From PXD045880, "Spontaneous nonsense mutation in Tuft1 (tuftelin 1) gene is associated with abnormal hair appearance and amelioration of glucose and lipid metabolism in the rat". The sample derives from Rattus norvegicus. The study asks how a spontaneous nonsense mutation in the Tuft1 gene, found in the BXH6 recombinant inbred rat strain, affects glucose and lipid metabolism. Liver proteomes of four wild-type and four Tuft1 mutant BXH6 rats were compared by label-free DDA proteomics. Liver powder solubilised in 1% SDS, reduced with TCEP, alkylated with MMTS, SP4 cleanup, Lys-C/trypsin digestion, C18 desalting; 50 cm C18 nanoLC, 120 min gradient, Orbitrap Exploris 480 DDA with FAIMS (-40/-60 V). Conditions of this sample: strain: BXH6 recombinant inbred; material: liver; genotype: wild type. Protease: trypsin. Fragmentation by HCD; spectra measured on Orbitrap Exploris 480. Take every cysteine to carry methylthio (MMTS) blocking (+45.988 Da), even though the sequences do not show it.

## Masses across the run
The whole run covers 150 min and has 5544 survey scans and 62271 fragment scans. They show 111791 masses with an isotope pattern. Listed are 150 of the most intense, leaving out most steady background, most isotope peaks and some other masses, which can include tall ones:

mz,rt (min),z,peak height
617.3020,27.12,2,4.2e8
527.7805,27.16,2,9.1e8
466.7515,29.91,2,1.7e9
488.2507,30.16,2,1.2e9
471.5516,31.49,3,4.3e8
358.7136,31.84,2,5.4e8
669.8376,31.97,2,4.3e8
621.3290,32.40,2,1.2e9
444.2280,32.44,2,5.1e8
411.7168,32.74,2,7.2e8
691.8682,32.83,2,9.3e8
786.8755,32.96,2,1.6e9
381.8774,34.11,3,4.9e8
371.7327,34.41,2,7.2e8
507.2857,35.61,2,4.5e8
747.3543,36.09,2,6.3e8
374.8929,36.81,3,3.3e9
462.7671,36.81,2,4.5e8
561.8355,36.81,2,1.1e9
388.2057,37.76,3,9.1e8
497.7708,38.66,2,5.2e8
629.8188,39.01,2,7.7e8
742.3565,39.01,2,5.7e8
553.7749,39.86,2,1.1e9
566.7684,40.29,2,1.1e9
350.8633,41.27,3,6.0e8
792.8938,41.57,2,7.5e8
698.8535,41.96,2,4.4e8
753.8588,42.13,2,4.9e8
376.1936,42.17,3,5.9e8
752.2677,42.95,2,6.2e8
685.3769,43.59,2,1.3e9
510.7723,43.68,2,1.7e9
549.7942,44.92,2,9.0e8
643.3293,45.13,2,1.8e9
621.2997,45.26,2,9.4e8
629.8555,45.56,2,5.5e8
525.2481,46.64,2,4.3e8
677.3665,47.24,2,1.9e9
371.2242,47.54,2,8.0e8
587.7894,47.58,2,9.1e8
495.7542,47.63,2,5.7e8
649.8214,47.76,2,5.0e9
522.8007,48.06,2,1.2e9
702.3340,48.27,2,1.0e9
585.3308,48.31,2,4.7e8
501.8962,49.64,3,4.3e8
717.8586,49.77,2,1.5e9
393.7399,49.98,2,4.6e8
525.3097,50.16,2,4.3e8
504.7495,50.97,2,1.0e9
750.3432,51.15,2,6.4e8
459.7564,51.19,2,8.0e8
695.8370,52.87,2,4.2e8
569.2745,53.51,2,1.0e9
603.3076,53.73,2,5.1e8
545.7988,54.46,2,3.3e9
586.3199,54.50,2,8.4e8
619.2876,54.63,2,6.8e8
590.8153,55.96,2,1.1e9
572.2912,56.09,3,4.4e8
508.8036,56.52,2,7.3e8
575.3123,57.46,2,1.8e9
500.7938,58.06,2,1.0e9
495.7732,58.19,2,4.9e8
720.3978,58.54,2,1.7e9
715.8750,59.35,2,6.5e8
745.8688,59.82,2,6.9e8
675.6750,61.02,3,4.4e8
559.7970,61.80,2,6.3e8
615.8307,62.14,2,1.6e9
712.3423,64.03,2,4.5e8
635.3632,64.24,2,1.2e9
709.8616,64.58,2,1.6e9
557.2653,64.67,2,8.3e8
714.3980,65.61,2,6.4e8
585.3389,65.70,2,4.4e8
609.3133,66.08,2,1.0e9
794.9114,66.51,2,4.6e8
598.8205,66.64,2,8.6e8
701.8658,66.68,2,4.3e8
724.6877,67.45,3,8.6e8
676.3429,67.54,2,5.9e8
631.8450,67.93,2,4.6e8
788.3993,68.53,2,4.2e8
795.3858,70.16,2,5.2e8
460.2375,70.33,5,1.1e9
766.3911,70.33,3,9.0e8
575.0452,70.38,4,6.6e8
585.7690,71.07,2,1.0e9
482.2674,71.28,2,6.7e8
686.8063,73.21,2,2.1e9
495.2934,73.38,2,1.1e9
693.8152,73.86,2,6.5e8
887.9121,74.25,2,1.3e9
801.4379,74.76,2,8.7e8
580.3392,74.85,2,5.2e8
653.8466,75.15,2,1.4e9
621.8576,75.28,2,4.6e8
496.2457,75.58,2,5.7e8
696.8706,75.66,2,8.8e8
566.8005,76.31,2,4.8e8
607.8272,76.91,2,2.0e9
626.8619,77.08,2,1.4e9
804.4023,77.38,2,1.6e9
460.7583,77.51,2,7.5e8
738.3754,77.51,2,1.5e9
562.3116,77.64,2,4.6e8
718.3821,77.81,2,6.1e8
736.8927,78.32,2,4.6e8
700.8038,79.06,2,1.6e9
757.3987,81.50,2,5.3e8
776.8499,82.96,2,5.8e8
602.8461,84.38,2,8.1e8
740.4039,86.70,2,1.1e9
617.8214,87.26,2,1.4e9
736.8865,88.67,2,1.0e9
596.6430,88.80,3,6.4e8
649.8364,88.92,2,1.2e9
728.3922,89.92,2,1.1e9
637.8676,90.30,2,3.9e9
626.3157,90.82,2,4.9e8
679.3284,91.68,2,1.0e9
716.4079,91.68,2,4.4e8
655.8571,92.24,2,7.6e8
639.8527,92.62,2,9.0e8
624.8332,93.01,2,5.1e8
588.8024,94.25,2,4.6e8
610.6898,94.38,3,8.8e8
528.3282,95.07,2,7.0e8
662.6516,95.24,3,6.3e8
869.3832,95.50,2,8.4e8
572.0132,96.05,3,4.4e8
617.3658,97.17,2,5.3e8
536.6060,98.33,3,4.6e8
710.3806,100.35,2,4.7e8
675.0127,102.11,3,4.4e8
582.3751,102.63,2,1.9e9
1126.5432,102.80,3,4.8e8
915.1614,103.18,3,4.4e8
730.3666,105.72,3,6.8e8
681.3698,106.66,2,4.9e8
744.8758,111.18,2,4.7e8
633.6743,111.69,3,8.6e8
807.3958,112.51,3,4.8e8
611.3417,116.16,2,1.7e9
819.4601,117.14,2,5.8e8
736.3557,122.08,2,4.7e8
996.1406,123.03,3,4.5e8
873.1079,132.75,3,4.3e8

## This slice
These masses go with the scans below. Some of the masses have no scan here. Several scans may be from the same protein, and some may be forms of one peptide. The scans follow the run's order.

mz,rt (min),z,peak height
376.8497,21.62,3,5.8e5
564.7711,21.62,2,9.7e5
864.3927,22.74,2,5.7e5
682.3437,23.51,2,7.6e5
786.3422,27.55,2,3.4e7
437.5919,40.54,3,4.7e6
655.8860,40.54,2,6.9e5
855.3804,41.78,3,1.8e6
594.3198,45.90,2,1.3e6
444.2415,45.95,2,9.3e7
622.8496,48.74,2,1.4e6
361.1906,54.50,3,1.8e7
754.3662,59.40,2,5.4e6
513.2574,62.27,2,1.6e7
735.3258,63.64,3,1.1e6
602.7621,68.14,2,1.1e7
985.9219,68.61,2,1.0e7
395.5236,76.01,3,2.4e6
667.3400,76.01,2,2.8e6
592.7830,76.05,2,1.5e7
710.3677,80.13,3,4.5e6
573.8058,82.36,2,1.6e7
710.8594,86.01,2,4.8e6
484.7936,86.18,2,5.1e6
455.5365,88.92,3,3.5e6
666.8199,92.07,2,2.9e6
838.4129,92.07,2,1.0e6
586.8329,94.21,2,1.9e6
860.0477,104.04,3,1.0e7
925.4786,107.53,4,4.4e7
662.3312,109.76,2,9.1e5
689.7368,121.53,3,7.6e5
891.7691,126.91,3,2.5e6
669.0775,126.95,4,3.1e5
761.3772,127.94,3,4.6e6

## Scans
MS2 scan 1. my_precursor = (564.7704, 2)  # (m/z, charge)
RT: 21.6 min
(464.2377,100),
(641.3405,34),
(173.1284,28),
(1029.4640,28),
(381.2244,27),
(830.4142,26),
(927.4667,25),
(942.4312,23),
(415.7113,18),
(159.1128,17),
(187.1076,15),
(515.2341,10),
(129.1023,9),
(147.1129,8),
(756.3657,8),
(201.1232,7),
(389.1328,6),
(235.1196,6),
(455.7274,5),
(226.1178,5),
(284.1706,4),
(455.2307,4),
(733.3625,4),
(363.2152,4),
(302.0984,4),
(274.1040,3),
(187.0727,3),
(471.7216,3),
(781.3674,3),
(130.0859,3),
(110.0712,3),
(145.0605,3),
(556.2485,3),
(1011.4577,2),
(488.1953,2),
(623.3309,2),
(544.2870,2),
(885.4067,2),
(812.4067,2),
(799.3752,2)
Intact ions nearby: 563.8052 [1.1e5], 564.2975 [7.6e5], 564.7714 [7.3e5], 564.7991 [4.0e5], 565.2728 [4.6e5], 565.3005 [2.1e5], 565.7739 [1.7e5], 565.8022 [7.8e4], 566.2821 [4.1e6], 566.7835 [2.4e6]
Interpretation: VSGEDPYPHK
Match confidence: 99%
Other candidates: none
Protein: Lysine--tRNA ligase (Kars1, Q5XIM7)
Matched peaks:
- y5, 641.34
- y9, 1029.46
- y3, 381.22
- y8, 942.43
- a2, 159.11
- b2, 187.11
- y9²⁺, 515.23
- y1-H2O, 129.10
- y1, 147.11
- y6, 756.37
- internal-SGED, 389.13
- internal-PH, 235.12
- b3-H2O, 226.12
- y2, 284.17
- y3-H2O, 363.22
- internal-GED, 302.10
- internal-SGE, 274.10
- internal-GE, 187.07
- y8²⁺, 471.72
- y1-NH3, 130.09
- H immonium, 110.07
- internal-SG, 145.06
- y9-H2O, 1011.46
- b5, 488.20
- y4, 544.29
- y7, 885.41

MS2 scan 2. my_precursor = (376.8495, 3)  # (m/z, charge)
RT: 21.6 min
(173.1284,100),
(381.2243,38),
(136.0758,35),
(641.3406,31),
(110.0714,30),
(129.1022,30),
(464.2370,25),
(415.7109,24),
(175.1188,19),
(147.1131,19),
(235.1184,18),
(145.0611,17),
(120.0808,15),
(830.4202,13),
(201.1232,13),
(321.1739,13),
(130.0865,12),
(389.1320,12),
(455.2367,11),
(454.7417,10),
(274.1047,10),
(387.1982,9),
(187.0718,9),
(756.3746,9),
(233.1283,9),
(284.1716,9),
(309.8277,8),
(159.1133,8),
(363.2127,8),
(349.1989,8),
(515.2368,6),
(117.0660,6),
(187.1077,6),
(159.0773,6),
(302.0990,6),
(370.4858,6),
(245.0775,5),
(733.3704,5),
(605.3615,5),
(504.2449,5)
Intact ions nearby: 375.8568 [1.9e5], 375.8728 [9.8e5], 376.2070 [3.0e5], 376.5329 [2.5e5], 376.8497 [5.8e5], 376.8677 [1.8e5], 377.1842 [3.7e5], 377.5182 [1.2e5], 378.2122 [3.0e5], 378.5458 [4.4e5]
Same neutral mass as scan 1, at another charge and at about the same time. Recurring here: that scan's b2, y1, y2, y3, y5, y6 and y9²⁺.
Interpretation: VSGEDPYPHK
Match confidence: 99%
Other candidates: none
Protein: Lysine--tRNA ligase (Kars1, Q5XIM7)
Matched peaks:
- y3, 381.22
- Y immonium, 136.08
- y5, 641.34
- H immonium, 110.07
- y1-H2O, 129.10
- y1, 147.11
- y5²⁺, 321.17
- y1-NH3, 130.09
- internal-SGED, 389.13
- internal-SGE, 274.10
- y6, 756.37
- y2, 284.17
- a2, 159.11
- y3-H2O, 363.21
- y9²⁺, 515.24
- b2, 187.11
- internal-GED, 302.10

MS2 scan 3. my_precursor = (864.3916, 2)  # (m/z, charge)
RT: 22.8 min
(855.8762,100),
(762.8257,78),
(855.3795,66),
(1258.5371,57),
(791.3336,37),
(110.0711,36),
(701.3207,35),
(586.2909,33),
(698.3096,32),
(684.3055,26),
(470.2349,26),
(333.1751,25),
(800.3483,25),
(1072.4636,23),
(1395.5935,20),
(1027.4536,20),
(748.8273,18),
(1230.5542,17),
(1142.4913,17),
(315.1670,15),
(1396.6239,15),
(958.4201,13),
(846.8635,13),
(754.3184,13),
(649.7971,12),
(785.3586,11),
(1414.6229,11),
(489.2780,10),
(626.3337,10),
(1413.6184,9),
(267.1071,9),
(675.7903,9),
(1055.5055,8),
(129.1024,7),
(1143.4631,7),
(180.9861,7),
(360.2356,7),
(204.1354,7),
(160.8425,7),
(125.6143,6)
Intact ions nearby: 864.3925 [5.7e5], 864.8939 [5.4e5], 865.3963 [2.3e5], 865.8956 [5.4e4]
Interpretation: RSAGVDDQENWHEGK
Match confidence: 99%
Other candidates: none
Protein: Cytosol aminopeptidase (Lap3, Q68FS4)
Matched peaks:
- parent-NH3²⁺, 855.88
- b13²⁺, 762.83
- parent-H2O²⁺, 855.38
- b11, 1258.54
- b14²⁺, 791.33
- H immonium, 110.07
- b7, 701.32
- b6, 586.29
- b12²⁺, 698.31
- b7-NH3, 684.31
- y4, 470.23
- y3, 333.18
- b10, 1072.46
- b12, 1395.59
- y8, 1027.45
- a11, 1230.55
- y9, 1142.49
- y3-H2O, 315.17
- b9, 958.42
- b13-NH3²⁺, 754.32
- y12 isotope, 1414.62
- y12, 1413.62
- internal-HE, 267.11
- y1-H2O, 129.10
- y2, 204.14

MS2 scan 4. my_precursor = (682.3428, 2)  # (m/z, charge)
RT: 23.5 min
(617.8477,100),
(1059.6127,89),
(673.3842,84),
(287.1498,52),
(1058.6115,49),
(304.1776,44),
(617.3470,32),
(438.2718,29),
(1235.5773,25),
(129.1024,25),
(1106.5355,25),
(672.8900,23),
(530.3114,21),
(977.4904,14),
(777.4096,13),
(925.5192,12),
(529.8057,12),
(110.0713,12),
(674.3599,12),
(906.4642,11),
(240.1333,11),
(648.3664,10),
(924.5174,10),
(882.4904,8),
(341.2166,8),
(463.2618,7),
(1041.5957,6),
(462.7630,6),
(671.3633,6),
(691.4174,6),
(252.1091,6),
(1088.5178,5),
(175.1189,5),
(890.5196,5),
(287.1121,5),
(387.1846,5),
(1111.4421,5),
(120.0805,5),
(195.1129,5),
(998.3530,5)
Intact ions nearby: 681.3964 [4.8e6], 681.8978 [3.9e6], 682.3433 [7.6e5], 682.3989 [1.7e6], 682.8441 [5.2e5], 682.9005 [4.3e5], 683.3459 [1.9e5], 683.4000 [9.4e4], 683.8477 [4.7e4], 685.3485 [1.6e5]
Interpretation: KEEAEETSALTR
Match confidence: 99%
Other candidates: none
Protein: F-box only protein 4 (Fbxo4, A6KGC3)
Matched peaks:
- y11, 1235.58
- y10, 1106.54
- y9, 977.49
- y7, 777.41
- y8, 906.46
- b2-H2O, 240.13
- y6, 648.37
- b10, 1088.52
- y1, 175.12
- b3, 387.18

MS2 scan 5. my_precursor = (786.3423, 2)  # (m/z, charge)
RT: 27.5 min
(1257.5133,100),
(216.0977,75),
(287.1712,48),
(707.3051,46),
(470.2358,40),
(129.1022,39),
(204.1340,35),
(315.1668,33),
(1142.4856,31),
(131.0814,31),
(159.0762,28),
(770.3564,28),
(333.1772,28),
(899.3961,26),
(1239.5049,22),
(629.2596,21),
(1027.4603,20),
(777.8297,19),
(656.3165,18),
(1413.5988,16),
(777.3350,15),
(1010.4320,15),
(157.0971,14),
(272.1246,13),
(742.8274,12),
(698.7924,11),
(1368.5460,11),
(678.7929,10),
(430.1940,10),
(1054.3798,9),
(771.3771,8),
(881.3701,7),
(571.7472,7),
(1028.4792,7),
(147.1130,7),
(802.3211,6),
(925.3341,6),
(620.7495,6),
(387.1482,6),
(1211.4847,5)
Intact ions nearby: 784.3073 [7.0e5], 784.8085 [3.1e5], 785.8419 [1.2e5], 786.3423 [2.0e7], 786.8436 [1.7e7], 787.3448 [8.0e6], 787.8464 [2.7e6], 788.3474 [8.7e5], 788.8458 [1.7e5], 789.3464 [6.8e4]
Compared with scan 3, this peptide measures about 156.10 Da lighter. Recurring here: scan 3's y2, y3, y4, y8, y9 and y12. Moved by the same mass: that scan's b6 to 430.19 (b5 here), b9 to 802.32 (b8 here), b12 to 1239.50 (b11 here).
Interpretation: SAGVDDQENWHEGK
Match confidence: 99%
Other candidates: none
Protein: Cytosol aminopeptidase (Lap3, Q68FS4)
Matched peaks:
- y10, 1257.51
- b3, 216.10
- a4, 287.17
- y12²⁺, 707.31
- y4, 470.24
- y1-H2O, 129.10
- y2, 204.13
- b4, 315.17
- y9, 1142.49
- a2, 131.08
- b2, 159.08
- y6, 770.36
- y3, 333.18
- y7, 899.40
- b11, 1239.50
- y10²⁺, 629.26
- y8, 1027.46
- parent-NH3²⁺, 777.83
- y5, 656.32
- y12, 1413.60
- parent-H2O²⁺, 777.34
- y8-NH3, 1010.43
- internal-GV, 157.10
- internal-GVD, 272.12
- y13²⁺, 742.83
- y12-NH3²⁺, 698.79
- b12, 1368.55
- y11²⁺, 678.79
- b5, 430.19
- y9²⁺, 571.75
- y1, 147.11
- b8, 802.32
- y10-NH3²⁺, 620.75
- internal-GVDD, 387.15

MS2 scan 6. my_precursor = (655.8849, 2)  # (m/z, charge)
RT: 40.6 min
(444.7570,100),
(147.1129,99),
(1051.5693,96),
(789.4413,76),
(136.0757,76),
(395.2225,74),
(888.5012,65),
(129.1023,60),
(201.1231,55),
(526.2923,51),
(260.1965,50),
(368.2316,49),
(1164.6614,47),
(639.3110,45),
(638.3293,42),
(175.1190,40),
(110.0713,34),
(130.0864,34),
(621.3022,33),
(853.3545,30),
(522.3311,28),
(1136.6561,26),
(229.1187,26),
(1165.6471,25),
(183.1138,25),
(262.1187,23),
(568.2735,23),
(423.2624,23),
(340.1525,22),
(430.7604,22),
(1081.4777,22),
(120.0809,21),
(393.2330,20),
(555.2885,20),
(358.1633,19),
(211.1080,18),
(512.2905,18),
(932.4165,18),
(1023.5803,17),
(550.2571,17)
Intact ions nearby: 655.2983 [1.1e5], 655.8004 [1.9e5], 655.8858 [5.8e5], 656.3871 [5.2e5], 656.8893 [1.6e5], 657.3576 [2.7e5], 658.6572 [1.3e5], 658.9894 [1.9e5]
Interpretation: RVHPALDVYIK
Match confidence: 99%
Other candidates: none
Protein: Testis expressed 264 (Tex264, A6I2V0)
Matched peaks:
- b8²⁺, 444.76
- y1, 147.11
- b9, 1051.57
- b7, 789.44
- Y immonium, 136.08
- b7²⁺, 395.22
- b8, 888.50
- y1-H2O, 129.10
- internal-LD-CO, 201.12
- b9²⁺, 526.29
- y2, 260.20
- b10, 1164.66
- H immonium, 110.07
- y1-NH3, 130.09
- y4, 522.33
- y10-H2O, 1136.66
- internal-LD, 229.12
- y3, 423.26
- b3, 393.23
- a9, 1023.58

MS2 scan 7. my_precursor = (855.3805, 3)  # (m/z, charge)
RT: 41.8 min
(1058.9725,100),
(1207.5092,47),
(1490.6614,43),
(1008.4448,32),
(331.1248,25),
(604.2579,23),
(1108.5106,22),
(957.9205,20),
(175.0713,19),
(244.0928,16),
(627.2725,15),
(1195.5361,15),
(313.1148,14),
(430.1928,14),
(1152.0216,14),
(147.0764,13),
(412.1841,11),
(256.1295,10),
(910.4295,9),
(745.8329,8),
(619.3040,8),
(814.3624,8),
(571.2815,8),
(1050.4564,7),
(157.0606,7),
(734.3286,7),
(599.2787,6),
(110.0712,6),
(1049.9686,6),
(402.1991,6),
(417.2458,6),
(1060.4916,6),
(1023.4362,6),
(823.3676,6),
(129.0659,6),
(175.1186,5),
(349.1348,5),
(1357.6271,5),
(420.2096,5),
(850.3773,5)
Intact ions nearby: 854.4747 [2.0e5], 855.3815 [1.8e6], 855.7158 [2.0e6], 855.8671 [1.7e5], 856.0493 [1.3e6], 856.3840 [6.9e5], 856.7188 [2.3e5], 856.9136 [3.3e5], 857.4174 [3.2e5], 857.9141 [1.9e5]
Interpretation: SSSSVTTSEAHPSVPSSSDDSDLER
Match confidence: 99%
Other candidates: none
Protein: Vasodilator-stimulated phosphoprotein (Vasp, F7EWC1)
Matched peaks:
- y20²⁺, 1058.97
- y11, 1207.51
- y14, 1490.66
- y19²⁺, 1008.44
- b4-H2O, 331.12
- y11²⁺, 604.26
- y21²⁺, 1108.51
- y18²⁺, 957.92
- b2, 175.07
- b3-H2O, 244.09
- y23²⁺, 1195.54
- b5-H2O, 430.19
- y22²⁺, 1152.02
- a2, 147.08
- y14²⁺, 745.83
- y5, 619.30
- y15²⁺, 814.36
- y20-NH3²⁺, 1050.46
- b2-H2O, 157.06
- y6, 734.33
- H immonium, 110.07
- y20-H2O²⁺, 1049.97
- y3, 417.25
- y9, 1023.44
- y1, 175.12
- b4, 349.13
- b14, 1357.63

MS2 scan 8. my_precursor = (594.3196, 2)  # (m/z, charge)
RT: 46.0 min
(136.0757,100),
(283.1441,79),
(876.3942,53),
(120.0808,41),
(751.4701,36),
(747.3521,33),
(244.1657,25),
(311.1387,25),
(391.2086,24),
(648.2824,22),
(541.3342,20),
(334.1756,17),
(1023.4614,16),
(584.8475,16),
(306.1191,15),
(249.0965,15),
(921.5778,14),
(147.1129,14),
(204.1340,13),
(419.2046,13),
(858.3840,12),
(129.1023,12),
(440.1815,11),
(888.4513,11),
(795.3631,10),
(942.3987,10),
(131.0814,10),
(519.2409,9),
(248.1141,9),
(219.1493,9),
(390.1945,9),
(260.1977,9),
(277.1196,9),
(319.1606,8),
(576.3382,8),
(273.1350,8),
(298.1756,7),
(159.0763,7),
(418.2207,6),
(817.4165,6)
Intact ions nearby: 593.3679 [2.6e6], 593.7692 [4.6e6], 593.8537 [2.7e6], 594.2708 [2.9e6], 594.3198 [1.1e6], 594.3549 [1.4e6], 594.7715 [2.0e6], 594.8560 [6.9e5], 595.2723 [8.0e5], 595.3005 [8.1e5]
Interpretation: SAEELQQALAK
Match confidence: 60%
Other candidates: none
Protein: Golgin subfamily A member 4 (Golga4, Q5U4E6), if the peptide is right
Matched peaks:
- y1, 147.11
- y1-H2O, 129.10
- a2, 131.08
- b2, 159.08

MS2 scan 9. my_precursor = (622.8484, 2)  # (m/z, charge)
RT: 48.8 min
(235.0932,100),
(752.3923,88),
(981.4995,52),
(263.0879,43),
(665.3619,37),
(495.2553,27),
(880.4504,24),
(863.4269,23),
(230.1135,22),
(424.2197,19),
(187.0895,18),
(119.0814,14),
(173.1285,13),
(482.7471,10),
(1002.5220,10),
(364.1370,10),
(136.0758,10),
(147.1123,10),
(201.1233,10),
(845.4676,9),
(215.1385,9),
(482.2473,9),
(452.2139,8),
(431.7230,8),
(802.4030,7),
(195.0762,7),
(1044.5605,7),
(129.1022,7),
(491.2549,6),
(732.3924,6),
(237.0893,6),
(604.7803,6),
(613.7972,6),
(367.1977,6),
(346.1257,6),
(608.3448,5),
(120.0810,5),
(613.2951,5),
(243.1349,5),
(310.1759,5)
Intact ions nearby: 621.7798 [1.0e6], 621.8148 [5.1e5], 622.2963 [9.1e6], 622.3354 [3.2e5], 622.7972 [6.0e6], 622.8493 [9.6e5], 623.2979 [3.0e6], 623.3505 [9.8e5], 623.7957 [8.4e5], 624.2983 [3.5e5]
Interpretation: SLAQLQESQLK
Match confidence: 90%
Other candidates: none
Protein: Golgin subfamily A member 4 (Golga4, Q5U4E6)
Matched peaks:
- b7-H2O, 752.39
- a2, 173.13
- y1, 147.11
- b2, 201.12
- y7, 845.47
- y9, 1044.56
- y1-H2O, 129.10
- y6, 732.39

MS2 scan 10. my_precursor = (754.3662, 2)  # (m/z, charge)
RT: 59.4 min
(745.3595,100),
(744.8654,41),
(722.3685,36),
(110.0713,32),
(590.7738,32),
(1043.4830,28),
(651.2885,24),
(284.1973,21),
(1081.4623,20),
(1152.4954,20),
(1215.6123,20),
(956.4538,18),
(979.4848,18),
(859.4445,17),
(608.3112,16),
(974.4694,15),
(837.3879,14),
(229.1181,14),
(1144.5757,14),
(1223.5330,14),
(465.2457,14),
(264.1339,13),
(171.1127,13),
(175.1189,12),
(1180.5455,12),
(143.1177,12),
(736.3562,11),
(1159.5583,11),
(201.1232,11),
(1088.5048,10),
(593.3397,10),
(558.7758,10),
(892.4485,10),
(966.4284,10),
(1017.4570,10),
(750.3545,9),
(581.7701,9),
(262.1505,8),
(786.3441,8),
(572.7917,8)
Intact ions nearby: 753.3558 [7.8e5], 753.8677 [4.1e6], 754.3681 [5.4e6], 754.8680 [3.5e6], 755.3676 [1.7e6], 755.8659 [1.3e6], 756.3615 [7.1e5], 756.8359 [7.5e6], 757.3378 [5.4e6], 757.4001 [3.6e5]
Interpretation: DIVHSGLAYTM[Oxidation]ER
Match confidence: 95%
Other candidates: none
Protein: Glutamate dehydrogenase 1, mitochondrial (Glud1, P10860)
Matched peaks:
- parent-H2O²⁺, 745.36
- parent-CH4SO²⁺, 722.37
- H immonium, 110.07
- y10²⁺, 590.77
- y9, 1043.48
- y11-CH4SO, 1215.61
- y8, 956.45
- y9-CH4SO, 979.48
- b2, 229.12
- b4, 465.25
- y1, 175.12
- y10, 1180.55
- a2, 201.12
- y10-CH4SO²⁺, 558.78
- y8-CH4SO, 892.45
- y10-H2O²⁺, 581.77
- y6, 786.34
Likely co-fragmented peptide: GILAADESVGTM[Oxidation]GNR [z=2] - b2 171.11, b3 284.20, y6 651.29, y7 750.35, y8 837.39, y9 966.43, y10 1081.46, y11 1152.50, y12 1223.53

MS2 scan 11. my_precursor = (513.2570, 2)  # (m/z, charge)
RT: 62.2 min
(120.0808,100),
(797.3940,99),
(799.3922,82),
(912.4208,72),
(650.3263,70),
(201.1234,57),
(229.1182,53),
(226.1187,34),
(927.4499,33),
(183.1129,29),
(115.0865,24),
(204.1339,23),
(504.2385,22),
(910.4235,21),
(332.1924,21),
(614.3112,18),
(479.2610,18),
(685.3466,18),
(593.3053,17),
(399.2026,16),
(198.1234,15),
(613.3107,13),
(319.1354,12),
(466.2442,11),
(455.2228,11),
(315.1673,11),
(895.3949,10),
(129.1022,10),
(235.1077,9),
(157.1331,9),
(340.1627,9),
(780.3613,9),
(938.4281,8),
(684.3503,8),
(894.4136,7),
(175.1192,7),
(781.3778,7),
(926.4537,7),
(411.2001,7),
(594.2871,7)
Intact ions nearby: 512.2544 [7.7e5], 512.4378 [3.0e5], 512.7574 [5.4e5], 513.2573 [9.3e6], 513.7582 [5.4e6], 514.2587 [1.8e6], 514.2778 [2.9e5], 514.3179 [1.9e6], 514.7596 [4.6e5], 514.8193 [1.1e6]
Interpretation: LDFGNFQGK
Match confidence: 99%
Other candidates: none
Protein: gamma-glutamylcyclotransferase (Ggct, D3ZPV8)
Matched peaks:
- F immonium, 120.08
- y7, 797.39
- y8, 912.42
- y6, 650.33
- a2, 201.12
- b2, 229.12
- y2, 204.13
- y3, 332.19
- y4, 479.26
- y5, 593.31
- y7²⁺, 399.20
- y3-NH3, 315.17
- y8-NH3, 895.39
- y1-H2O, 129.10
- y7-NH3, 780.36
- y8-H2O, 894.41

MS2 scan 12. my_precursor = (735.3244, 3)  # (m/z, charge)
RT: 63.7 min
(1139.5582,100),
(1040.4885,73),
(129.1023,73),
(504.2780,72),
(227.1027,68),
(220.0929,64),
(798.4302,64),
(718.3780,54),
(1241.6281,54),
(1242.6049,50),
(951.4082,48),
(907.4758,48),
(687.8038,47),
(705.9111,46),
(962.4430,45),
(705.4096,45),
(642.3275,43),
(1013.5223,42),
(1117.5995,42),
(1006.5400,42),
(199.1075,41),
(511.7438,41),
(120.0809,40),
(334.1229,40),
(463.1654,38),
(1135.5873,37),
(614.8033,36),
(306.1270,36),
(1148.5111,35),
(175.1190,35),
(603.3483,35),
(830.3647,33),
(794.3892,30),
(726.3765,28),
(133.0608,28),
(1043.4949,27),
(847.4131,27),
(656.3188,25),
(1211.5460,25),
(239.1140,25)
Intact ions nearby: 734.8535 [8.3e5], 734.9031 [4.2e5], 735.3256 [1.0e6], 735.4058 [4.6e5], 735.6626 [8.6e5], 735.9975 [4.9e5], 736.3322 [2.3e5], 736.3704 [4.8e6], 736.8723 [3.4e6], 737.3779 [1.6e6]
Interpretation: VFNNPEEPEGEDEDVSLER
Match confidence: 90%
Other candidates: none
Protein: ATP-binding cassette, subfamily A (ABC1), member 8a (Abca8a, D3ZCF8)
Matched peaks:
- y4, 504.28
- y6, 718.38
- y12²⁺, 687.80
- y8, 962.44
- F immonium, 120.08
- y10, 1148.51
- y1, 175.12
- y5, 603.35
- b7, 830.36
- y7, 847.41

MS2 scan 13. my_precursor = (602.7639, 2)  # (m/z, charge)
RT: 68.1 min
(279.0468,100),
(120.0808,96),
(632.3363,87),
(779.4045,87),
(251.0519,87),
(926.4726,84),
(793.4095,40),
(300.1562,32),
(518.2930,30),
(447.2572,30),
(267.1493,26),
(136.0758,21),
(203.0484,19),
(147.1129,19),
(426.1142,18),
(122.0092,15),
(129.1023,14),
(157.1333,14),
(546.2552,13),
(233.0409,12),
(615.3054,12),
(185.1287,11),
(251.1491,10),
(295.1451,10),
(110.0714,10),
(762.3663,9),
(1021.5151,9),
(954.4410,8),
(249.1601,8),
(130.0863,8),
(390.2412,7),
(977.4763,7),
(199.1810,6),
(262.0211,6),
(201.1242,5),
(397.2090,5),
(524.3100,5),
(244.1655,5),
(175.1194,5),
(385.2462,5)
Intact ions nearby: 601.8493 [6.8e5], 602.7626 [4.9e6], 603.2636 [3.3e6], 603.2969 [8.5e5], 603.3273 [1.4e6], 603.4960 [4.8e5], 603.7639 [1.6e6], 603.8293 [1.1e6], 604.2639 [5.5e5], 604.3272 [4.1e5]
Interpretation: CEFFNAGGSVK
Match confidence: 99%
Other candidates: none
Protein: Cystathionine beta-synthase (Cbs, P32232)
Matched peaks:
- b2, 279.05
- F immonium, 120.08
- y7, 632.34
- y8, 779.40
- a2, 251.05
- y9, 926.47
- y6, 518.29
- y5, 447.26
- internal-FF-CO, 267.15
- y1, 147.11
- b3, 426.11
- a1, 122.01
- y1-H2O, 129.10
- y7-NH3, 615.31
- internal-FF, 295.15
- y1-NH3, 130.09

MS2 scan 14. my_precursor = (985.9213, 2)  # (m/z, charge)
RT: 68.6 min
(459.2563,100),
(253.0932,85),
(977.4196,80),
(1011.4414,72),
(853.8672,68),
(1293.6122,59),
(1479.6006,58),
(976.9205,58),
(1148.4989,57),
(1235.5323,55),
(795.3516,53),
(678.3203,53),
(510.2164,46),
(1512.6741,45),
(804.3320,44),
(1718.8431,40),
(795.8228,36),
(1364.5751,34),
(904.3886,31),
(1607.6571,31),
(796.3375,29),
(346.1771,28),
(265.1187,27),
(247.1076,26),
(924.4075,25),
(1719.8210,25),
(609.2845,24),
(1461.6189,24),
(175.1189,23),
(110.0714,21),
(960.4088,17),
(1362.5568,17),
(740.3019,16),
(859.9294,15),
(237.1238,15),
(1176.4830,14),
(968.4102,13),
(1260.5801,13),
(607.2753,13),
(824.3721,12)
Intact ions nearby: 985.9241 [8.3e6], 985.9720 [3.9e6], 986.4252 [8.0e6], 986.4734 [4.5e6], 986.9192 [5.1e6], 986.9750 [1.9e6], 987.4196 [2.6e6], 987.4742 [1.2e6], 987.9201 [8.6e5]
Interpretation: YTVQDESHSEWVSCVR
Match confidence: 99%
Other candidates: none
Protein: Small ribosomal subunit protein RACK1 (Rack1, P63245)
Matched peaks:
- parent-NH3²⁺, 977.42
- y8, 1011.44
- y14²⁺, 853.87
- y12, 1479.60
- parent-H2O²⁺, 976.92
- y9, 1148.50
- y10, 1235.53
- y4, 510.22
- y13²⁺, 804.33
- y13-NH3²⁺, 795.82
- y11, 1364.58
- y15²⁺, 904.39
- y13, 1607.66
- b3-H2O, 346.18
- b2, 265.12
- b2-H2O, 247.11
- y7, 924.41
- y5, 609.28
- b12, 1461.62
- y1, 175.12
- H immonium, 110.07
- b8, 960.41
- b11, 1362.56
- y12²⁺, 740.30
- a2, 237.12
- b10, 1176.48
- b5, 607.28

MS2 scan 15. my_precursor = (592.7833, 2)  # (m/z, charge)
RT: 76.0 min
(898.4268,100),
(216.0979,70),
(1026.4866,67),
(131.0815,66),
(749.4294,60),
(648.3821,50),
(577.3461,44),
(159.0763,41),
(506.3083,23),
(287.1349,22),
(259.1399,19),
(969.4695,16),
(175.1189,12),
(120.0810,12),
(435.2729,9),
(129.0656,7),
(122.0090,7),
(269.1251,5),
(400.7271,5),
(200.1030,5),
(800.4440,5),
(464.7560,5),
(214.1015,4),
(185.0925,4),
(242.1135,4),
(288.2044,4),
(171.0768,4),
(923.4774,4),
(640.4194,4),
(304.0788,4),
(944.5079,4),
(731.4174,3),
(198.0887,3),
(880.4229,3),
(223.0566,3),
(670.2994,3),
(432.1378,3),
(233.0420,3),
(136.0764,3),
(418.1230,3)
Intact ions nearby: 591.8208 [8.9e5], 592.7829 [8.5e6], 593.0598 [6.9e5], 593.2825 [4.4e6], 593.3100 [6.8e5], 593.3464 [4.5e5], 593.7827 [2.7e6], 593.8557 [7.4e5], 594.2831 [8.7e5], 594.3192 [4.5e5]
Interpretation: SAGACTAAAFLR
Match confidence: 99%
Other candidates: none
Protein: Cytosol aminopeptidase (Lap3, Q68FS4)
Matched peaks:
- y8, 898.43
- b3, 216.10
- y10, 1026.49
- a2, 131.08
- y7, 749.43
- y6, 648.38
- y5, 577.35
- b2, 159.08
- y4, 506.31
- b4, 287.13
- a4, 259.14
- y9, 969.47
- y1, 175.12
- F immonium, 120.08
- y3, 435.27
- internal-AG, 129.07
- b4-H2O, 269.13
- internal-AGA, 200.10
- y2, 288.20
- y7-H2O, 731.42
- b3-H2O, 198.09
- y8-H2O, 880.42
- b5-H2O, 418.12

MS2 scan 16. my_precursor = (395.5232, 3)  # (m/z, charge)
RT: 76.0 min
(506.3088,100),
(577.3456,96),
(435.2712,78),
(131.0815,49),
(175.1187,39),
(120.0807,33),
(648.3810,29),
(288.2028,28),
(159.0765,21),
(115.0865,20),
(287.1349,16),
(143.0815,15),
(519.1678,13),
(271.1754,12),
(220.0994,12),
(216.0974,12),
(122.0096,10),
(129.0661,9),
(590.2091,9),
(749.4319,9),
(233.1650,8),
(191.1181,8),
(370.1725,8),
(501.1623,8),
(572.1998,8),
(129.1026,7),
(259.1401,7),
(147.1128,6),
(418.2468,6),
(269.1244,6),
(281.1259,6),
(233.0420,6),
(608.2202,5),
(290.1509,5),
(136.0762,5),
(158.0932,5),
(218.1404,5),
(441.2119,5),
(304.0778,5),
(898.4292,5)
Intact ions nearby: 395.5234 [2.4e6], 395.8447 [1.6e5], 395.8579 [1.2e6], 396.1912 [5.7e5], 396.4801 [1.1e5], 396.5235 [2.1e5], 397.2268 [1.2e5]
Same neutral mass as scan 15, at another charge and at about the same time. The peaks in common include that scan's y1, y2, y3, y4, y5, y6, y7 and y8.
Interpretation: SAGACTAAAFLR
Match confidence: 99%
Other candidates: none
Protein: Cytosol aminopeptidase (Lap3, Q68FS4)
Matched peaks:
- y4, 506.31
- y5, 577.35
- y3, 435.27
- a2, 131.08
- y1, 175.12
- F immonium, 120.08
- y6, 648.38
- y2, 288.20
- b2, 159.08
- internal-AA-CO, 115.09
- b4, 287.13
- internal-AA, 143.08
- b6-H2O, 519.17
- y2-NH3, 271.18
- b3, 216.10
- internal-AG, 129.07
- b7-H2O, 590.21
- y7, 749.43
- a4, 259.14
- y3-NH3, 418.25
- b4-H2O, 269.12
- b7, 608.22
- internal-AAF, 290.15
- y1-NH3, 158.09
- y3²⁺, 218.14
- y8, 898.43

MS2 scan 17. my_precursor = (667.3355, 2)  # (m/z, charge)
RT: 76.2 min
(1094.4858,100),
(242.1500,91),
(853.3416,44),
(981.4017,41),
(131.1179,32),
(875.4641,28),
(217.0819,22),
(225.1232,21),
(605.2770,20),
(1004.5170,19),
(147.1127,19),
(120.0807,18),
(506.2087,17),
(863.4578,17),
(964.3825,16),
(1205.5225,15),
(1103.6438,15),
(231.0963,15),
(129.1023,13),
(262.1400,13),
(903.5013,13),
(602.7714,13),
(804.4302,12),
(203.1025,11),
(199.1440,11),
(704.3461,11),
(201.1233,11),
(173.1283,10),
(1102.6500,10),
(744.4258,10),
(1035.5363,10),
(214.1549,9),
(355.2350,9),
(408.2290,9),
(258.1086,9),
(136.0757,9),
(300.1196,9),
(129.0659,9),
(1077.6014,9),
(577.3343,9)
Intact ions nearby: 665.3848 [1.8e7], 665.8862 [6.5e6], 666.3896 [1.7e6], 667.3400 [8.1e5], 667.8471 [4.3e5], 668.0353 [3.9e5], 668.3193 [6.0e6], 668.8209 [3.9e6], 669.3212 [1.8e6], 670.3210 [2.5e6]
Interpretation: TDLEMQIENLK
Match confidence: 90%
Other candidates: none
Protein: Keratin, type I cytoskeletal 19 (Krt19, Q63279) (or a close relative)
Matched peaks:
- y7, 875.46
- b2, 217.08
- y8, 1004.52
- y1, 147.11
- y1-H2O, 129.10
- y6, 744.43
Likely co-fragmented peptide: LQIQCVVEDDK [z=2] - b2 242.15, y2 262.14, b3 355.24, y4 506.21, y5 605.28, y6 704.35, y7 853.34, y8 981.40, y9 1094.49

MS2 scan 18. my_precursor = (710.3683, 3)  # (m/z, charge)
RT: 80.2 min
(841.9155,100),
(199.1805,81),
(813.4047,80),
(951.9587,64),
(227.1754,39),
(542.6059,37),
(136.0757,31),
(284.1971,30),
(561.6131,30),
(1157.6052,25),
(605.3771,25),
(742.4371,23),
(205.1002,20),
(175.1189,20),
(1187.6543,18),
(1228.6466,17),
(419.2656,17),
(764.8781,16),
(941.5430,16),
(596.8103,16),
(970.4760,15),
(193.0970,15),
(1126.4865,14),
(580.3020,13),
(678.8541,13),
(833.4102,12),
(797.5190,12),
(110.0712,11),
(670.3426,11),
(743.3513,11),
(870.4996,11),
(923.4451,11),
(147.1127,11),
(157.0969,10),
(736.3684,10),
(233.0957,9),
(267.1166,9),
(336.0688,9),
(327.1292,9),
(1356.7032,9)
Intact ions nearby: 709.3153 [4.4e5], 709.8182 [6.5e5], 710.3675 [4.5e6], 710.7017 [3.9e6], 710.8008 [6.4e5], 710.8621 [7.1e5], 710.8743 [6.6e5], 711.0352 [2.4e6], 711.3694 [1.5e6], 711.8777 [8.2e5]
Interpretation: LLGYGPGDQASEAQHGFLLR
Match confidence: 99%
Other candidates: none
Protein: UMP-CMP kinase 2, mitochondrial (Cmpk2, D3ZC63)
Matched peaks:
- y16²⁺, 841.92
- a2, 199.18
- y15²⁺, 813.40
- y18²⁺, 951.96
- b2, 227.18
- Y immonium, 136.08
- b3, 284.20
- y10, 1157.61
- y5, 605.38
- y6, 742.44
- y1, 175.12
- y11, 1228.65
- y14²⁺, 764.88
- y12²⁺, 678.85
- y16-NH3²⁺, 833.41
- H immonium, 110.07
- y12-NH3²⁺, 670.34
- y7, 870.50
- y17²⁺, 923.45
- y13²⁺, 736.37
- internal-GPGD, 327.13
- y12, 1356.70

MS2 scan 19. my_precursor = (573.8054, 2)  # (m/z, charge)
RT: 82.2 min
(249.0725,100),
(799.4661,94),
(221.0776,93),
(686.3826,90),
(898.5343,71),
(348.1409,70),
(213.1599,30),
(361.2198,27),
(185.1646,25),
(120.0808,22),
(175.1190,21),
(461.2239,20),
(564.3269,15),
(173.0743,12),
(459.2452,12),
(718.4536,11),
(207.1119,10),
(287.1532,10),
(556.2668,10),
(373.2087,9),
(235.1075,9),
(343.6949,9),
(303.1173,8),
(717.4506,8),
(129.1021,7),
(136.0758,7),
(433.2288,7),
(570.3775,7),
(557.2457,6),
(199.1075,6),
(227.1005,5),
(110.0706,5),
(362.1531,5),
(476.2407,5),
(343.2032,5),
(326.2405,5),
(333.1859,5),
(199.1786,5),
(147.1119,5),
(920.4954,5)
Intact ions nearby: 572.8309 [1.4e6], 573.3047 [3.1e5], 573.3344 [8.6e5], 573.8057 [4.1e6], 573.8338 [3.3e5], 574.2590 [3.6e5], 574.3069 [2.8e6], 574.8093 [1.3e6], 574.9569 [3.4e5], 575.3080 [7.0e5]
Interpretation: CVVILPDSVR
Match confidence: 99%
Other candidates: none
Protein: Cystathionine beta-synthase (Cbs, P32232)
Matched peaks:
- b2, 249.07
- y7, 799.47
- a2, 221.08
- y6, 686.38
- y8, 898.53
- b3, 348.14
- internal-VI, 213.16
- y3, 361.22
- internal-VI-CO, 185.16
- y1, 175.12
- b4, 461.22
- y5²⁺, 287.15
- y5-NH3, 556.27
- y6²⁺, 343.69
- a4, 433.23
- y4, 476.24

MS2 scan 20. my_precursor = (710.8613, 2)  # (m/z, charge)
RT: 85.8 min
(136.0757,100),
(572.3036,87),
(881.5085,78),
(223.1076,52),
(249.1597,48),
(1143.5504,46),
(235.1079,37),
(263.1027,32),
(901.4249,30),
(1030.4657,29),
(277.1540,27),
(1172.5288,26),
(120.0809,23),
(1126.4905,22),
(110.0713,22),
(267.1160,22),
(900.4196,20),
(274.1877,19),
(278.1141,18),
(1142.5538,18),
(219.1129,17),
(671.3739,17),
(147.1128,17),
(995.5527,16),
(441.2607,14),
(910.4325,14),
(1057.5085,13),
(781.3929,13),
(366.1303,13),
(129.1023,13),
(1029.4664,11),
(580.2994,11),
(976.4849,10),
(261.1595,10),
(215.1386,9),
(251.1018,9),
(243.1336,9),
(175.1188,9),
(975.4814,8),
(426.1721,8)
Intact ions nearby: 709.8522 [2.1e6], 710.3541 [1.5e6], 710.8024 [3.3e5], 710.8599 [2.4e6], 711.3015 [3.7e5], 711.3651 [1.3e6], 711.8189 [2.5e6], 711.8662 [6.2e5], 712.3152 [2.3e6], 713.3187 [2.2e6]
Interpretation: DFYNPLVPEAQK
Match confidence: 99%
Other candidates: none
Protein: Claudin-3 (Cldn3, Q63400)
Matched peaks:
- Y immonium, 136.08
- y5, 572.30
- y8, 881.51
- a2, 235.11
- b2, 263.10
- F immonium, 120.08
- internal-YN, 278.11
- y6, 671.37
- y1, 147.11
- y9, 995.55
- y8²⁺, 441.26
- b9-H2O, 1057.51
- y1-H2O, 129.10

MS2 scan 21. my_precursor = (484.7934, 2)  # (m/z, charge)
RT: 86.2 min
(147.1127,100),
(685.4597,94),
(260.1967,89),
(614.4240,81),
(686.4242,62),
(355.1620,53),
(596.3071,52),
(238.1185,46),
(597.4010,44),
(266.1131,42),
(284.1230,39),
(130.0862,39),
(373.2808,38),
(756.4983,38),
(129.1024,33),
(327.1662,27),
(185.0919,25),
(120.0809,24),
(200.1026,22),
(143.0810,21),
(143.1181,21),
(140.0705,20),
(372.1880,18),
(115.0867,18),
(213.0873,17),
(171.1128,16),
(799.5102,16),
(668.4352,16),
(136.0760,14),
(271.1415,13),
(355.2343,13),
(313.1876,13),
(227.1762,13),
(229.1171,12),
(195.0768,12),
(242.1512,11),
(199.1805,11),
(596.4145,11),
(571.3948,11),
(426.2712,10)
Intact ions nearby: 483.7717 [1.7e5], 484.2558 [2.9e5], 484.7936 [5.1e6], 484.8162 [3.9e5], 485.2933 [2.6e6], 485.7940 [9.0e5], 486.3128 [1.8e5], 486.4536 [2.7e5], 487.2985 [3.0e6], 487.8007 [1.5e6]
Interpretation: [Gln->pyro-Glu]-QTAAQLILK
Match confidence: 99%
Other candidates: none
Protein: Core histone macro-H2A.1 (Macroh2a1, Q02874)
Matched peaks:
- y1, 147.11
- y6, 685.46
- y2, 260.20
- y5, 614.42
- b4, 355.16
- b6, 596.31
- y5-NH3, 597.40
- b3-H2O, 266.11
- b3, 284.12
- y1-NH3, 130.09
- y3, 373.28
- y7, 756.50
- y1-H2O, 129.10
- a4, 327.17
- a2, 185.09
- internal-AQ, 200.10
- internal-AA, 143.08
- internal-TAAQ, 372.19
- internal-AA-CO, 115.09
- b2, 213.09
- y6-NH3, 668.44
- internal-AAQ, 271.14
- internal-QLI, 355.23
- internal-AQL, 313.19
- internal-LI, 227.18
- b2-H2O, 195.08
- internal-QL, 242.15
- internal-LI-CO, 199.18
- internal-AQLI, 426.27

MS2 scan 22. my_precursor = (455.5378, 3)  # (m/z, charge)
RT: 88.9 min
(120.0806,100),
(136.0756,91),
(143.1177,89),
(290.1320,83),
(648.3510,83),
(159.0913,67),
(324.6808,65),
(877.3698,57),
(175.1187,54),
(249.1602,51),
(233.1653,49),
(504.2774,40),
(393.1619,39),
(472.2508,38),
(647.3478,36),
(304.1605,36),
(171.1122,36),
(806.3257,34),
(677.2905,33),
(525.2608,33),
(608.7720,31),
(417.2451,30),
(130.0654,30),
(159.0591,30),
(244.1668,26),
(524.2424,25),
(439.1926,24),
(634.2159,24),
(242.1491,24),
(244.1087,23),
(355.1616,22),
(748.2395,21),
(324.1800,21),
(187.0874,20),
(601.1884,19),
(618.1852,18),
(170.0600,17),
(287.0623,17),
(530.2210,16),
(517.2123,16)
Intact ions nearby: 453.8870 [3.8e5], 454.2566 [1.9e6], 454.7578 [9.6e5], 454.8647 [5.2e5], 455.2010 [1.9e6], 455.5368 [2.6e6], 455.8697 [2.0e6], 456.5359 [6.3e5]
Interpretation: MWGLAEFHCPK
Match confidence: 98%
Other candidates: none
Protein: RCG31730, isoform CRA_b (rCG_31730, A6JNL8)
Matched peaks:
- F immonium, 120.08
- a2, 290.13
- W immonium, 159.09
- y7, 877.37
- y3, 393.16
- y6, 806.33
- y5, 677.29
- y10-NH3²⁺, 608.77
- y2, 244.17
- y9²⁺, 524.24
- y7²⁺, 439.19
- internal-GLA, 242.15
- y4, 530.22

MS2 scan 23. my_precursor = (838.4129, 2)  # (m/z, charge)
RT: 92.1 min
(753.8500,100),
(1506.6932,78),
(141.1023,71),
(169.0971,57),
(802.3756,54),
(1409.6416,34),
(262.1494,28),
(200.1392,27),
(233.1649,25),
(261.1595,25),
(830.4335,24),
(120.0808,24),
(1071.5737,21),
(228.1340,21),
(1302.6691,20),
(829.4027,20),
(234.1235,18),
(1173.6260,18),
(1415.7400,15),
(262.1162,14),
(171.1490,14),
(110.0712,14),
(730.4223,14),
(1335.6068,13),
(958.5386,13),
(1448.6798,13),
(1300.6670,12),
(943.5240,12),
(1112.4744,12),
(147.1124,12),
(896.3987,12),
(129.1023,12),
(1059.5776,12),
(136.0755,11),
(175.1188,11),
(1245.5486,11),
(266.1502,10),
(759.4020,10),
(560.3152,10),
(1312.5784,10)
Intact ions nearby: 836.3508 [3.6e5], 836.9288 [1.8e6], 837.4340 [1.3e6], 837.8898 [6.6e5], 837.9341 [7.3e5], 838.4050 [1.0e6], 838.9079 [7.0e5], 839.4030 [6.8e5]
Interpretation: QVIDCQLADVNNLGK
Match confidence: 99%
Other candidates: none
Protein: Cytosol aminopeptidase (Lap3, Q68FS4)
Matched peaks:
- a2, 200.14
- y8, 830.43
- y10, 1071.57
- b2, 228.13
- parent-H2O²⁺, 829.40
- y12, 1335.61
- y13, 1448.68
- y9, 943.52
- y1, 147.11
- y1-H2O, 129.10
- b11, 1245.55
- y7, 759.40
Likely co-fragmented peptide: APPPSLTDCIGTVDSR [z=2] - b2 169.10, y1 175.12, y2 262.15, b3 266.15, y8 896.40, y10 1112.47, y12 1312.58, y13 1409.64, y14 1506.69

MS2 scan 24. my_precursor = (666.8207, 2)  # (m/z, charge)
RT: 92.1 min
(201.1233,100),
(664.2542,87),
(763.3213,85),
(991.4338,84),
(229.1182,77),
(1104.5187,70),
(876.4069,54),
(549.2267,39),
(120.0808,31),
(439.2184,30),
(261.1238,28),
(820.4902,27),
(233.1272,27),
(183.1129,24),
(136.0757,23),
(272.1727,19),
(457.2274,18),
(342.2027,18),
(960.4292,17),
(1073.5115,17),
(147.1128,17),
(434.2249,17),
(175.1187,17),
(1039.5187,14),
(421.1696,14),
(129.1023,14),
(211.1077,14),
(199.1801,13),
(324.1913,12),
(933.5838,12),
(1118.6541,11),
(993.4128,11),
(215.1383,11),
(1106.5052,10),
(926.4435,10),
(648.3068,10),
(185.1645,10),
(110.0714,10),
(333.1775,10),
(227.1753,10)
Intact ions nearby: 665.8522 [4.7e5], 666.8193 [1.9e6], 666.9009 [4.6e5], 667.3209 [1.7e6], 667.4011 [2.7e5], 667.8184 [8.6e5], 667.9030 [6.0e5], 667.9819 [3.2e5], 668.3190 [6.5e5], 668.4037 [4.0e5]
Interpretation: EVLDLVDQCPR
Match confidence: 99%
Other candidates: none
Protein: UMP-CMP kinase 2, mitochondrial (Cmpk2, D3ZC63)
Matched peaks:
- a2, 201.12
- y5, 664.25
- y6, 763.32
- y8, 991.43
- b2, 229.12
- y9, 1104.52
- y7, 876.41
- y4, 549.23
- b4-H2O, 439.22
- y2, 272.17
- b4, 457.23
- b3, 342.20
- y1, 175.12
- y3, 421.17
- b2-H2O, 211.11
- b3-H2O, 324.19

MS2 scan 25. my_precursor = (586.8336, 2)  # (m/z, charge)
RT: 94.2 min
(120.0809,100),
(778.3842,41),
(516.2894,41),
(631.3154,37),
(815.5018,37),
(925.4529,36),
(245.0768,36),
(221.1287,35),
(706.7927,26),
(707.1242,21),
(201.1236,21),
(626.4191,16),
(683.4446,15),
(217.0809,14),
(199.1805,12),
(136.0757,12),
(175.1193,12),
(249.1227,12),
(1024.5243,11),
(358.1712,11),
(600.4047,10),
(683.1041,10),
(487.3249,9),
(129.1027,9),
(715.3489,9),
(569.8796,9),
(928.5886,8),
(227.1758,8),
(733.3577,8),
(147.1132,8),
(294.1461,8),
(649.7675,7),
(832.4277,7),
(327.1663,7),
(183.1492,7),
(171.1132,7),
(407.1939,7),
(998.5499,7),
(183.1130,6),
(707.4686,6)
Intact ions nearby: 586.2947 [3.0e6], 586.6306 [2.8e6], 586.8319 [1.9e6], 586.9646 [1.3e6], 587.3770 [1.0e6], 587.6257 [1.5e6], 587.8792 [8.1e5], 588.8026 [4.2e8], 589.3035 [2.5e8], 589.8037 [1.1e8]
Interpretation: DEISQLGGLLK
Match confidence: 99%
Other candidates: none
Protein: Golgin subfamily A member 4 (Golga4, Q5U4E6)
Matched peaks:
- y8, 815.50
- b2, 245.08
- a2, 217.08
- y6, 600.40
- y5, 487.32
- y1-H2O, 129.10
- y9, 928.59
- y1, 147.11

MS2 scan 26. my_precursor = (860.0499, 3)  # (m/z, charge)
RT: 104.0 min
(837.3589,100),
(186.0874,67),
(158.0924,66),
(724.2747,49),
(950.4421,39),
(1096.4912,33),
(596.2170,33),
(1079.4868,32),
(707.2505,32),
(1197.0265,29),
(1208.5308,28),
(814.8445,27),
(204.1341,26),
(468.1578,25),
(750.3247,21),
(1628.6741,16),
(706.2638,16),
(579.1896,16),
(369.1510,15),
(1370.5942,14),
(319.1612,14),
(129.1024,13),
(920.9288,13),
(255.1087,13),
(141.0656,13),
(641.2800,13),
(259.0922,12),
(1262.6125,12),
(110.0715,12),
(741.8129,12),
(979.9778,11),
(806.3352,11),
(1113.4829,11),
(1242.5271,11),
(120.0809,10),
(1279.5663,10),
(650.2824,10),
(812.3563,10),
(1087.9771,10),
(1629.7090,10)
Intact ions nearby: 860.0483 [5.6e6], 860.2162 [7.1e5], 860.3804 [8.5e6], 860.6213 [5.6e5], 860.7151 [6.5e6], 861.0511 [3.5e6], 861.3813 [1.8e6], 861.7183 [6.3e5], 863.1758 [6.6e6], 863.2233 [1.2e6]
Interpretation: NASNPLAHYDDTAEEILQQCDGK
Match confidence: 99%
Other candidates: none
Protein: Cystathionine beta-synthase (Cbs, P32232)
Matched peaks:
- y7, 837.36
- b2, 186.09
- a2, 158.09
- y6, 724.27
- y8, 950.44
- y19²⁺, 1096.49
- y5, 596.22
- y9, 1079.49
- y6-NH3, 707.25
- y21²⁺, 1197.03
- y10, 1208.53
- b15²⁺, 814.84
- y2, 204.13
- y4, 468.16
- b14²⁺, 750.32
- b15, 1628.67
- y6-H2O, 706.26
- y5-NH3, 579.19
- b4-H2O, 369.15
- b13, 1370.59
- y3, 319.16
- y1-H2O, 129.10
- b3-H2O, 255.11
- b12-H2O²⁺, 641.28
- internal-EE, 259.09
- H immonium, 110.07
- b14-NH3²⁺, 741.81
- b15-NH3²⁺, 806.34
- y11, 1279.57
- b12²⁺, 650.28
- y19-NH3²⁺, 1087.98

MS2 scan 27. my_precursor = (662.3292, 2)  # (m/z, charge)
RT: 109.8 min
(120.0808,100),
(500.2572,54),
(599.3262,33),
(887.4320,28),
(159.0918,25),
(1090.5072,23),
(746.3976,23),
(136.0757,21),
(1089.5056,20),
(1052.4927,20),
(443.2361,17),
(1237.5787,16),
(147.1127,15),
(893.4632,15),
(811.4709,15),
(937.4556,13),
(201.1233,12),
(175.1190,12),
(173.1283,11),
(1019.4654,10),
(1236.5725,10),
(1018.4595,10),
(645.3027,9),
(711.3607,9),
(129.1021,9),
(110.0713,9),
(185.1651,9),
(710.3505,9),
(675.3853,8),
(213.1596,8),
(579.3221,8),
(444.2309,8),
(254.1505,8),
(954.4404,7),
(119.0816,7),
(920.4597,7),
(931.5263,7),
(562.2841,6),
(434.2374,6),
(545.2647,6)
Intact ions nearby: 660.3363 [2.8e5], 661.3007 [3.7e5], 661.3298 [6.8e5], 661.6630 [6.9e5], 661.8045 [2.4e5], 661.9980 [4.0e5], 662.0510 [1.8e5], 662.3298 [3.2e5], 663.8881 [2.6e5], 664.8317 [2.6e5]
Interpretation: GTLDCLLQTWK
Match confidence: 99%
Other candidates: none
Protein: Kidney mitochondrial carrier protein 1 (Slc25a30, Q5PQM9)
Matched peaks:
- W immonium, 159.09
- y8, 1052.49
- y1, 147.11
- y7, 937.46
- y1-H2O, 129.10
- y5, 675.39
- b3-H2O, 254.15
- y3, 434.24
- y4-NH3, 545.26

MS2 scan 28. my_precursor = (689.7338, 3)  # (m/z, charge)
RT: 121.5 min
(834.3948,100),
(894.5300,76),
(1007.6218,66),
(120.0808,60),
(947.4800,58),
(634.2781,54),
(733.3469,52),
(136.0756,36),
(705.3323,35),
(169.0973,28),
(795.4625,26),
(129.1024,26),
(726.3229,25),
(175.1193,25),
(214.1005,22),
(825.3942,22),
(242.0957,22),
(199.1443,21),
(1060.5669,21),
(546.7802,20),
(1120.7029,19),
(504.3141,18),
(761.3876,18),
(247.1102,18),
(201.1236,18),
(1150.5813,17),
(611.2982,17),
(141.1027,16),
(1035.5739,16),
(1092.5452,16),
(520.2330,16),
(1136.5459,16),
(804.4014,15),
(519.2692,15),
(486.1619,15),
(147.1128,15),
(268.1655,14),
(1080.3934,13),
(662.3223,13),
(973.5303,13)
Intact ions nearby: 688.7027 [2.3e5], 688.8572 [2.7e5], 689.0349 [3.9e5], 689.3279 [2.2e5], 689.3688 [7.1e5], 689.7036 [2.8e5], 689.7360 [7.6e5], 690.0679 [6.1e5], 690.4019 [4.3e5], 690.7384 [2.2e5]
Interpretation: DLLKPDLVLLLTVNSEER
Match confidence: 99%
Other candidates: none
Protein: UMP-CMP kinase 2, mitochondrial (Cmpk2, D3ZC63)
Matched peaks:
- y7, 834.39
- b8, 894.53
- b9, 1007.62
- y8, 947.48
- y5, 634.28
- y6, 733.35
- b7, 795.46
- y1, 175.12
- y9, 1060.57
- b10, 1120.70
- b9²⁺, 504.31
- a2, 201.12
- y4, 520.23

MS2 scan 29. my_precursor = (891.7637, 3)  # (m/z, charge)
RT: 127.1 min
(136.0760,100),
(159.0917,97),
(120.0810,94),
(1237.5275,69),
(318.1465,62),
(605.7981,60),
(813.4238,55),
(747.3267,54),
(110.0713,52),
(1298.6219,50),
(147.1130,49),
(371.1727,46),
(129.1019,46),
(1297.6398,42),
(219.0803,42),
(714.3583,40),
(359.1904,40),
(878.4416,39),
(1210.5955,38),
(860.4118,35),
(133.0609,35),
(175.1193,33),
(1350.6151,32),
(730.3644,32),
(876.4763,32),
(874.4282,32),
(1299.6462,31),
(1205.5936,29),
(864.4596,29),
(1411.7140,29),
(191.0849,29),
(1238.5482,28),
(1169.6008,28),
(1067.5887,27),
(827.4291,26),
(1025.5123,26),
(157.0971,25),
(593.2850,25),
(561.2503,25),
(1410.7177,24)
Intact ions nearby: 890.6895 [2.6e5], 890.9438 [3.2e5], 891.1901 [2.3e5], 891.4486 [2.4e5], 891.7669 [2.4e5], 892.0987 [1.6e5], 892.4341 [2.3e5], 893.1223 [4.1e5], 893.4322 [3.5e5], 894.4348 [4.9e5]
Interpretation: IMRPTDVPDQGLLCDLLWSDPDK
Match confidence: 99%
Other candidates: none
Protein: Serine/threonine-protein phosphatase PP1-gamma catalytic subunit (Ppp1cc, P63088) (or a close relative)
Matched peaks:
- W immonium, 159.09
- y10, 1237.53
- b11²⁺, 605.80
- b7, 813.42
- y6, 747.33
- y1, 147.11
- y1-H2O, 129.10
- b6, 714.36
- y3, 359.19
- b11, 1210.60
- y7, 860.41
- y11, 1350.62
- b9, 1025.51
- y5, 561.25

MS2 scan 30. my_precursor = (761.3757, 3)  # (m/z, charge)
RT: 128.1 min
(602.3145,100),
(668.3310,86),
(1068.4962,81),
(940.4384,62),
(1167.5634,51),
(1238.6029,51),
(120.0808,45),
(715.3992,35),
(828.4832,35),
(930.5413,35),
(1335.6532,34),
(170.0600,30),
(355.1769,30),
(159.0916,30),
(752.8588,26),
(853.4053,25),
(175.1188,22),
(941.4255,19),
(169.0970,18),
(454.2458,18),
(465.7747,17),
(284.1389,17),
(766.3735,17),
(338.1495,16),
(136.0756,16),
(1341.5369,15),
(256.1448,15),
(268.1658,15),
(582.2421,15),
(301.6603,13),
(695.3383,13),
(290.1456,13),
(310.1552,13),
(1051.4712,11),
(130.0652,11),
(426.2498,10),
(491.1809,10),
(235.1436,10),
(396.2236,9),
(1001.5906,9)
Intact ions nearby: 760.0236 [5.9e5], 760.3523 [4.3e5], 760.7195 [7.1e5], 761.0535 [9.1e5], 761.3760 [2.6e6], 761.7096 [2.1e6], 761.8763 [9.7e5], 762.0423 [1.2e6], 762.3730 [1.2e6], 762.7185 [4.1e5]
Interpretation: VYEGSILEADCDILIPAASEK
Match confidence: 60%
Other candidates: none
Protein: Glutamate dehydrogenase 1, mitochondrial (Glud1, P10860), if the peptide is right
Matched peaks:
- y6, 602.31
- y7, 715.40
- y8, 828.48
- Y immonium, 136.08
- b12, 1341.54
- y6²⁺, 301.66
- a2, 235.14

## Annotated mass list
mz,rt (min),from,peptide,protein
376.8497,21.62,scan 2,VSGEDPYPHK,Kars1
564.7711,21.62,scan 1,VSGEDPYPHK,Kars1
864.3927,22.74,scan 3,RSAGVDDQENWHEGK,Lap3
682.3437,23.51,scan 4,KEEAEETSALTR,Fbxo4
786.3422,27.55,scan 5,SAGVDDQENWHEGK,Lap3
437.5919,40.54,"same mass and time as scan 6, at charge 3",RVHPALDVYIK,Tex264
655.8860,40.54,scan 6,RVHPALDVYIK,Tex264
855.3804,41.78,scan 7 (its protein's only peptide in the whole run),SSSSVTTSEAHPSVPSSSDDSDLER,Vasp (rests on one peptide)
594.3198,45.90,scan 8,SAEELQQALAK (uncertain),"Golga4, if the peptide is right"
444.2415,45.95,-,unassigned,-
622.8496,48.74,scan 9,SLAQLQESQLK,Golga4
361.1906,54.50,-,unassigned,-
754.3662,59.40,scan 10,DIVHSGLAYTM[Oxidation]ER,Glud1
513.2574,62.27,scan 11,LDFGNFQGK,Ggct
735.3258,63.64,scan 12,VFNNPEEPEGEDEDVSLER,Abca8a
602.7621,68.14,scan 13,CEFFNAGGSVK,Cbs
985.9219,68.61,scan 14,YTVQDESHSEWVSCVR,Rack1
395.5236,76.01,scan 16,SAGACTAAAFLR,Lap3
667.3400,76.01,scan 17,TDLEMQIENLK,Krt19 (or a close relative)
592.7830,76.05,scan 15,SAGACTAAAFLR,Lap3
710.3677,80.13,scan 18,LLGYGPGDQASEAQHGFLLR,Cmpk2
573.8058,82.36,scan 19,CVVILPDSVR,Cbs
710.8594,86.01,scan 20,DFYNPLVPEAQK,Cldn3
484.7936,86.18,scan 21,[Gln->pyro-Glu]-QTAAQLILK,Macroh2a1
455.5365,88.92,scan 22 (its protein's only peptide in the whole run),MWGLAEFHCPK,"RCG31730, isoform CRA_b (A6JNL8) (rests on one peptide)"
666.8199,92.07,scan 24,EVLDLVDQCPR,Cmpk2
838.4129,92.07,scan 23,QVIDCQLADVNNLGK,Lap3
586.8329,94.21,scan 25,DEISQLGGLLK,Golga4
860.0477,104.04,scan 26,NASNPLAHYDDTAEEILQQCDGK,Cbs
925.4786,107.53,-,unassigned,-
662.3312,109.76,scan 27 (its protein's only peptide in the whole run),GTLDCLLQTWK,Slc25a30 (rests on one peptide)
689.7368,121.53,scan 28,DLLKPDLVLLLTVNSEER,Cmpk2
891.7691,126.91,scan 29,IMRPTDVPDQGLLCDLLWSDPDK,Ppp1cc (or a close relative)
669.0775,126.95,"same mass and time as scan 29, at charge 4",IMRPTDVPDQGLLCDLLWSDPDK,Ppp1cc (or a close relative)
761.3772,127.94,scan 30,VYEGSILEADCDILIPAASEK (uncertain),"Glud1, if the peptide is right"

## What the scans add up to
- Scans 3, 5, 15, 16 and 23: 4 peptides of Cytosol aminopeptidase (Lap3, Q68FS4). These scans cover residues 104-118, 441-455 and 458-469 of its 519 residues.
- Scans 9 and 25: 2 peptides of Golgin subfamily A member 4 (Golga4, Q5U4E6). These scans cover residues 802-812 and 925-935 of its 2259 residues. Scan 8 may belong here too.
- Scans 13, 19 and 26: 3 peptides of Cystathionine beta-synthase (Cbs, P32232). These scans cover residues 106-116, 222-244 and 367-376 of its 561 residues.
- Scans 18, 24 and 28: 3 peptides of UMP-CMP kinase 2, mitochondrial (Cmpk2, D3ZC63). These scans cover residues 115-134, 235-245 and 365-382 of its 447 residues.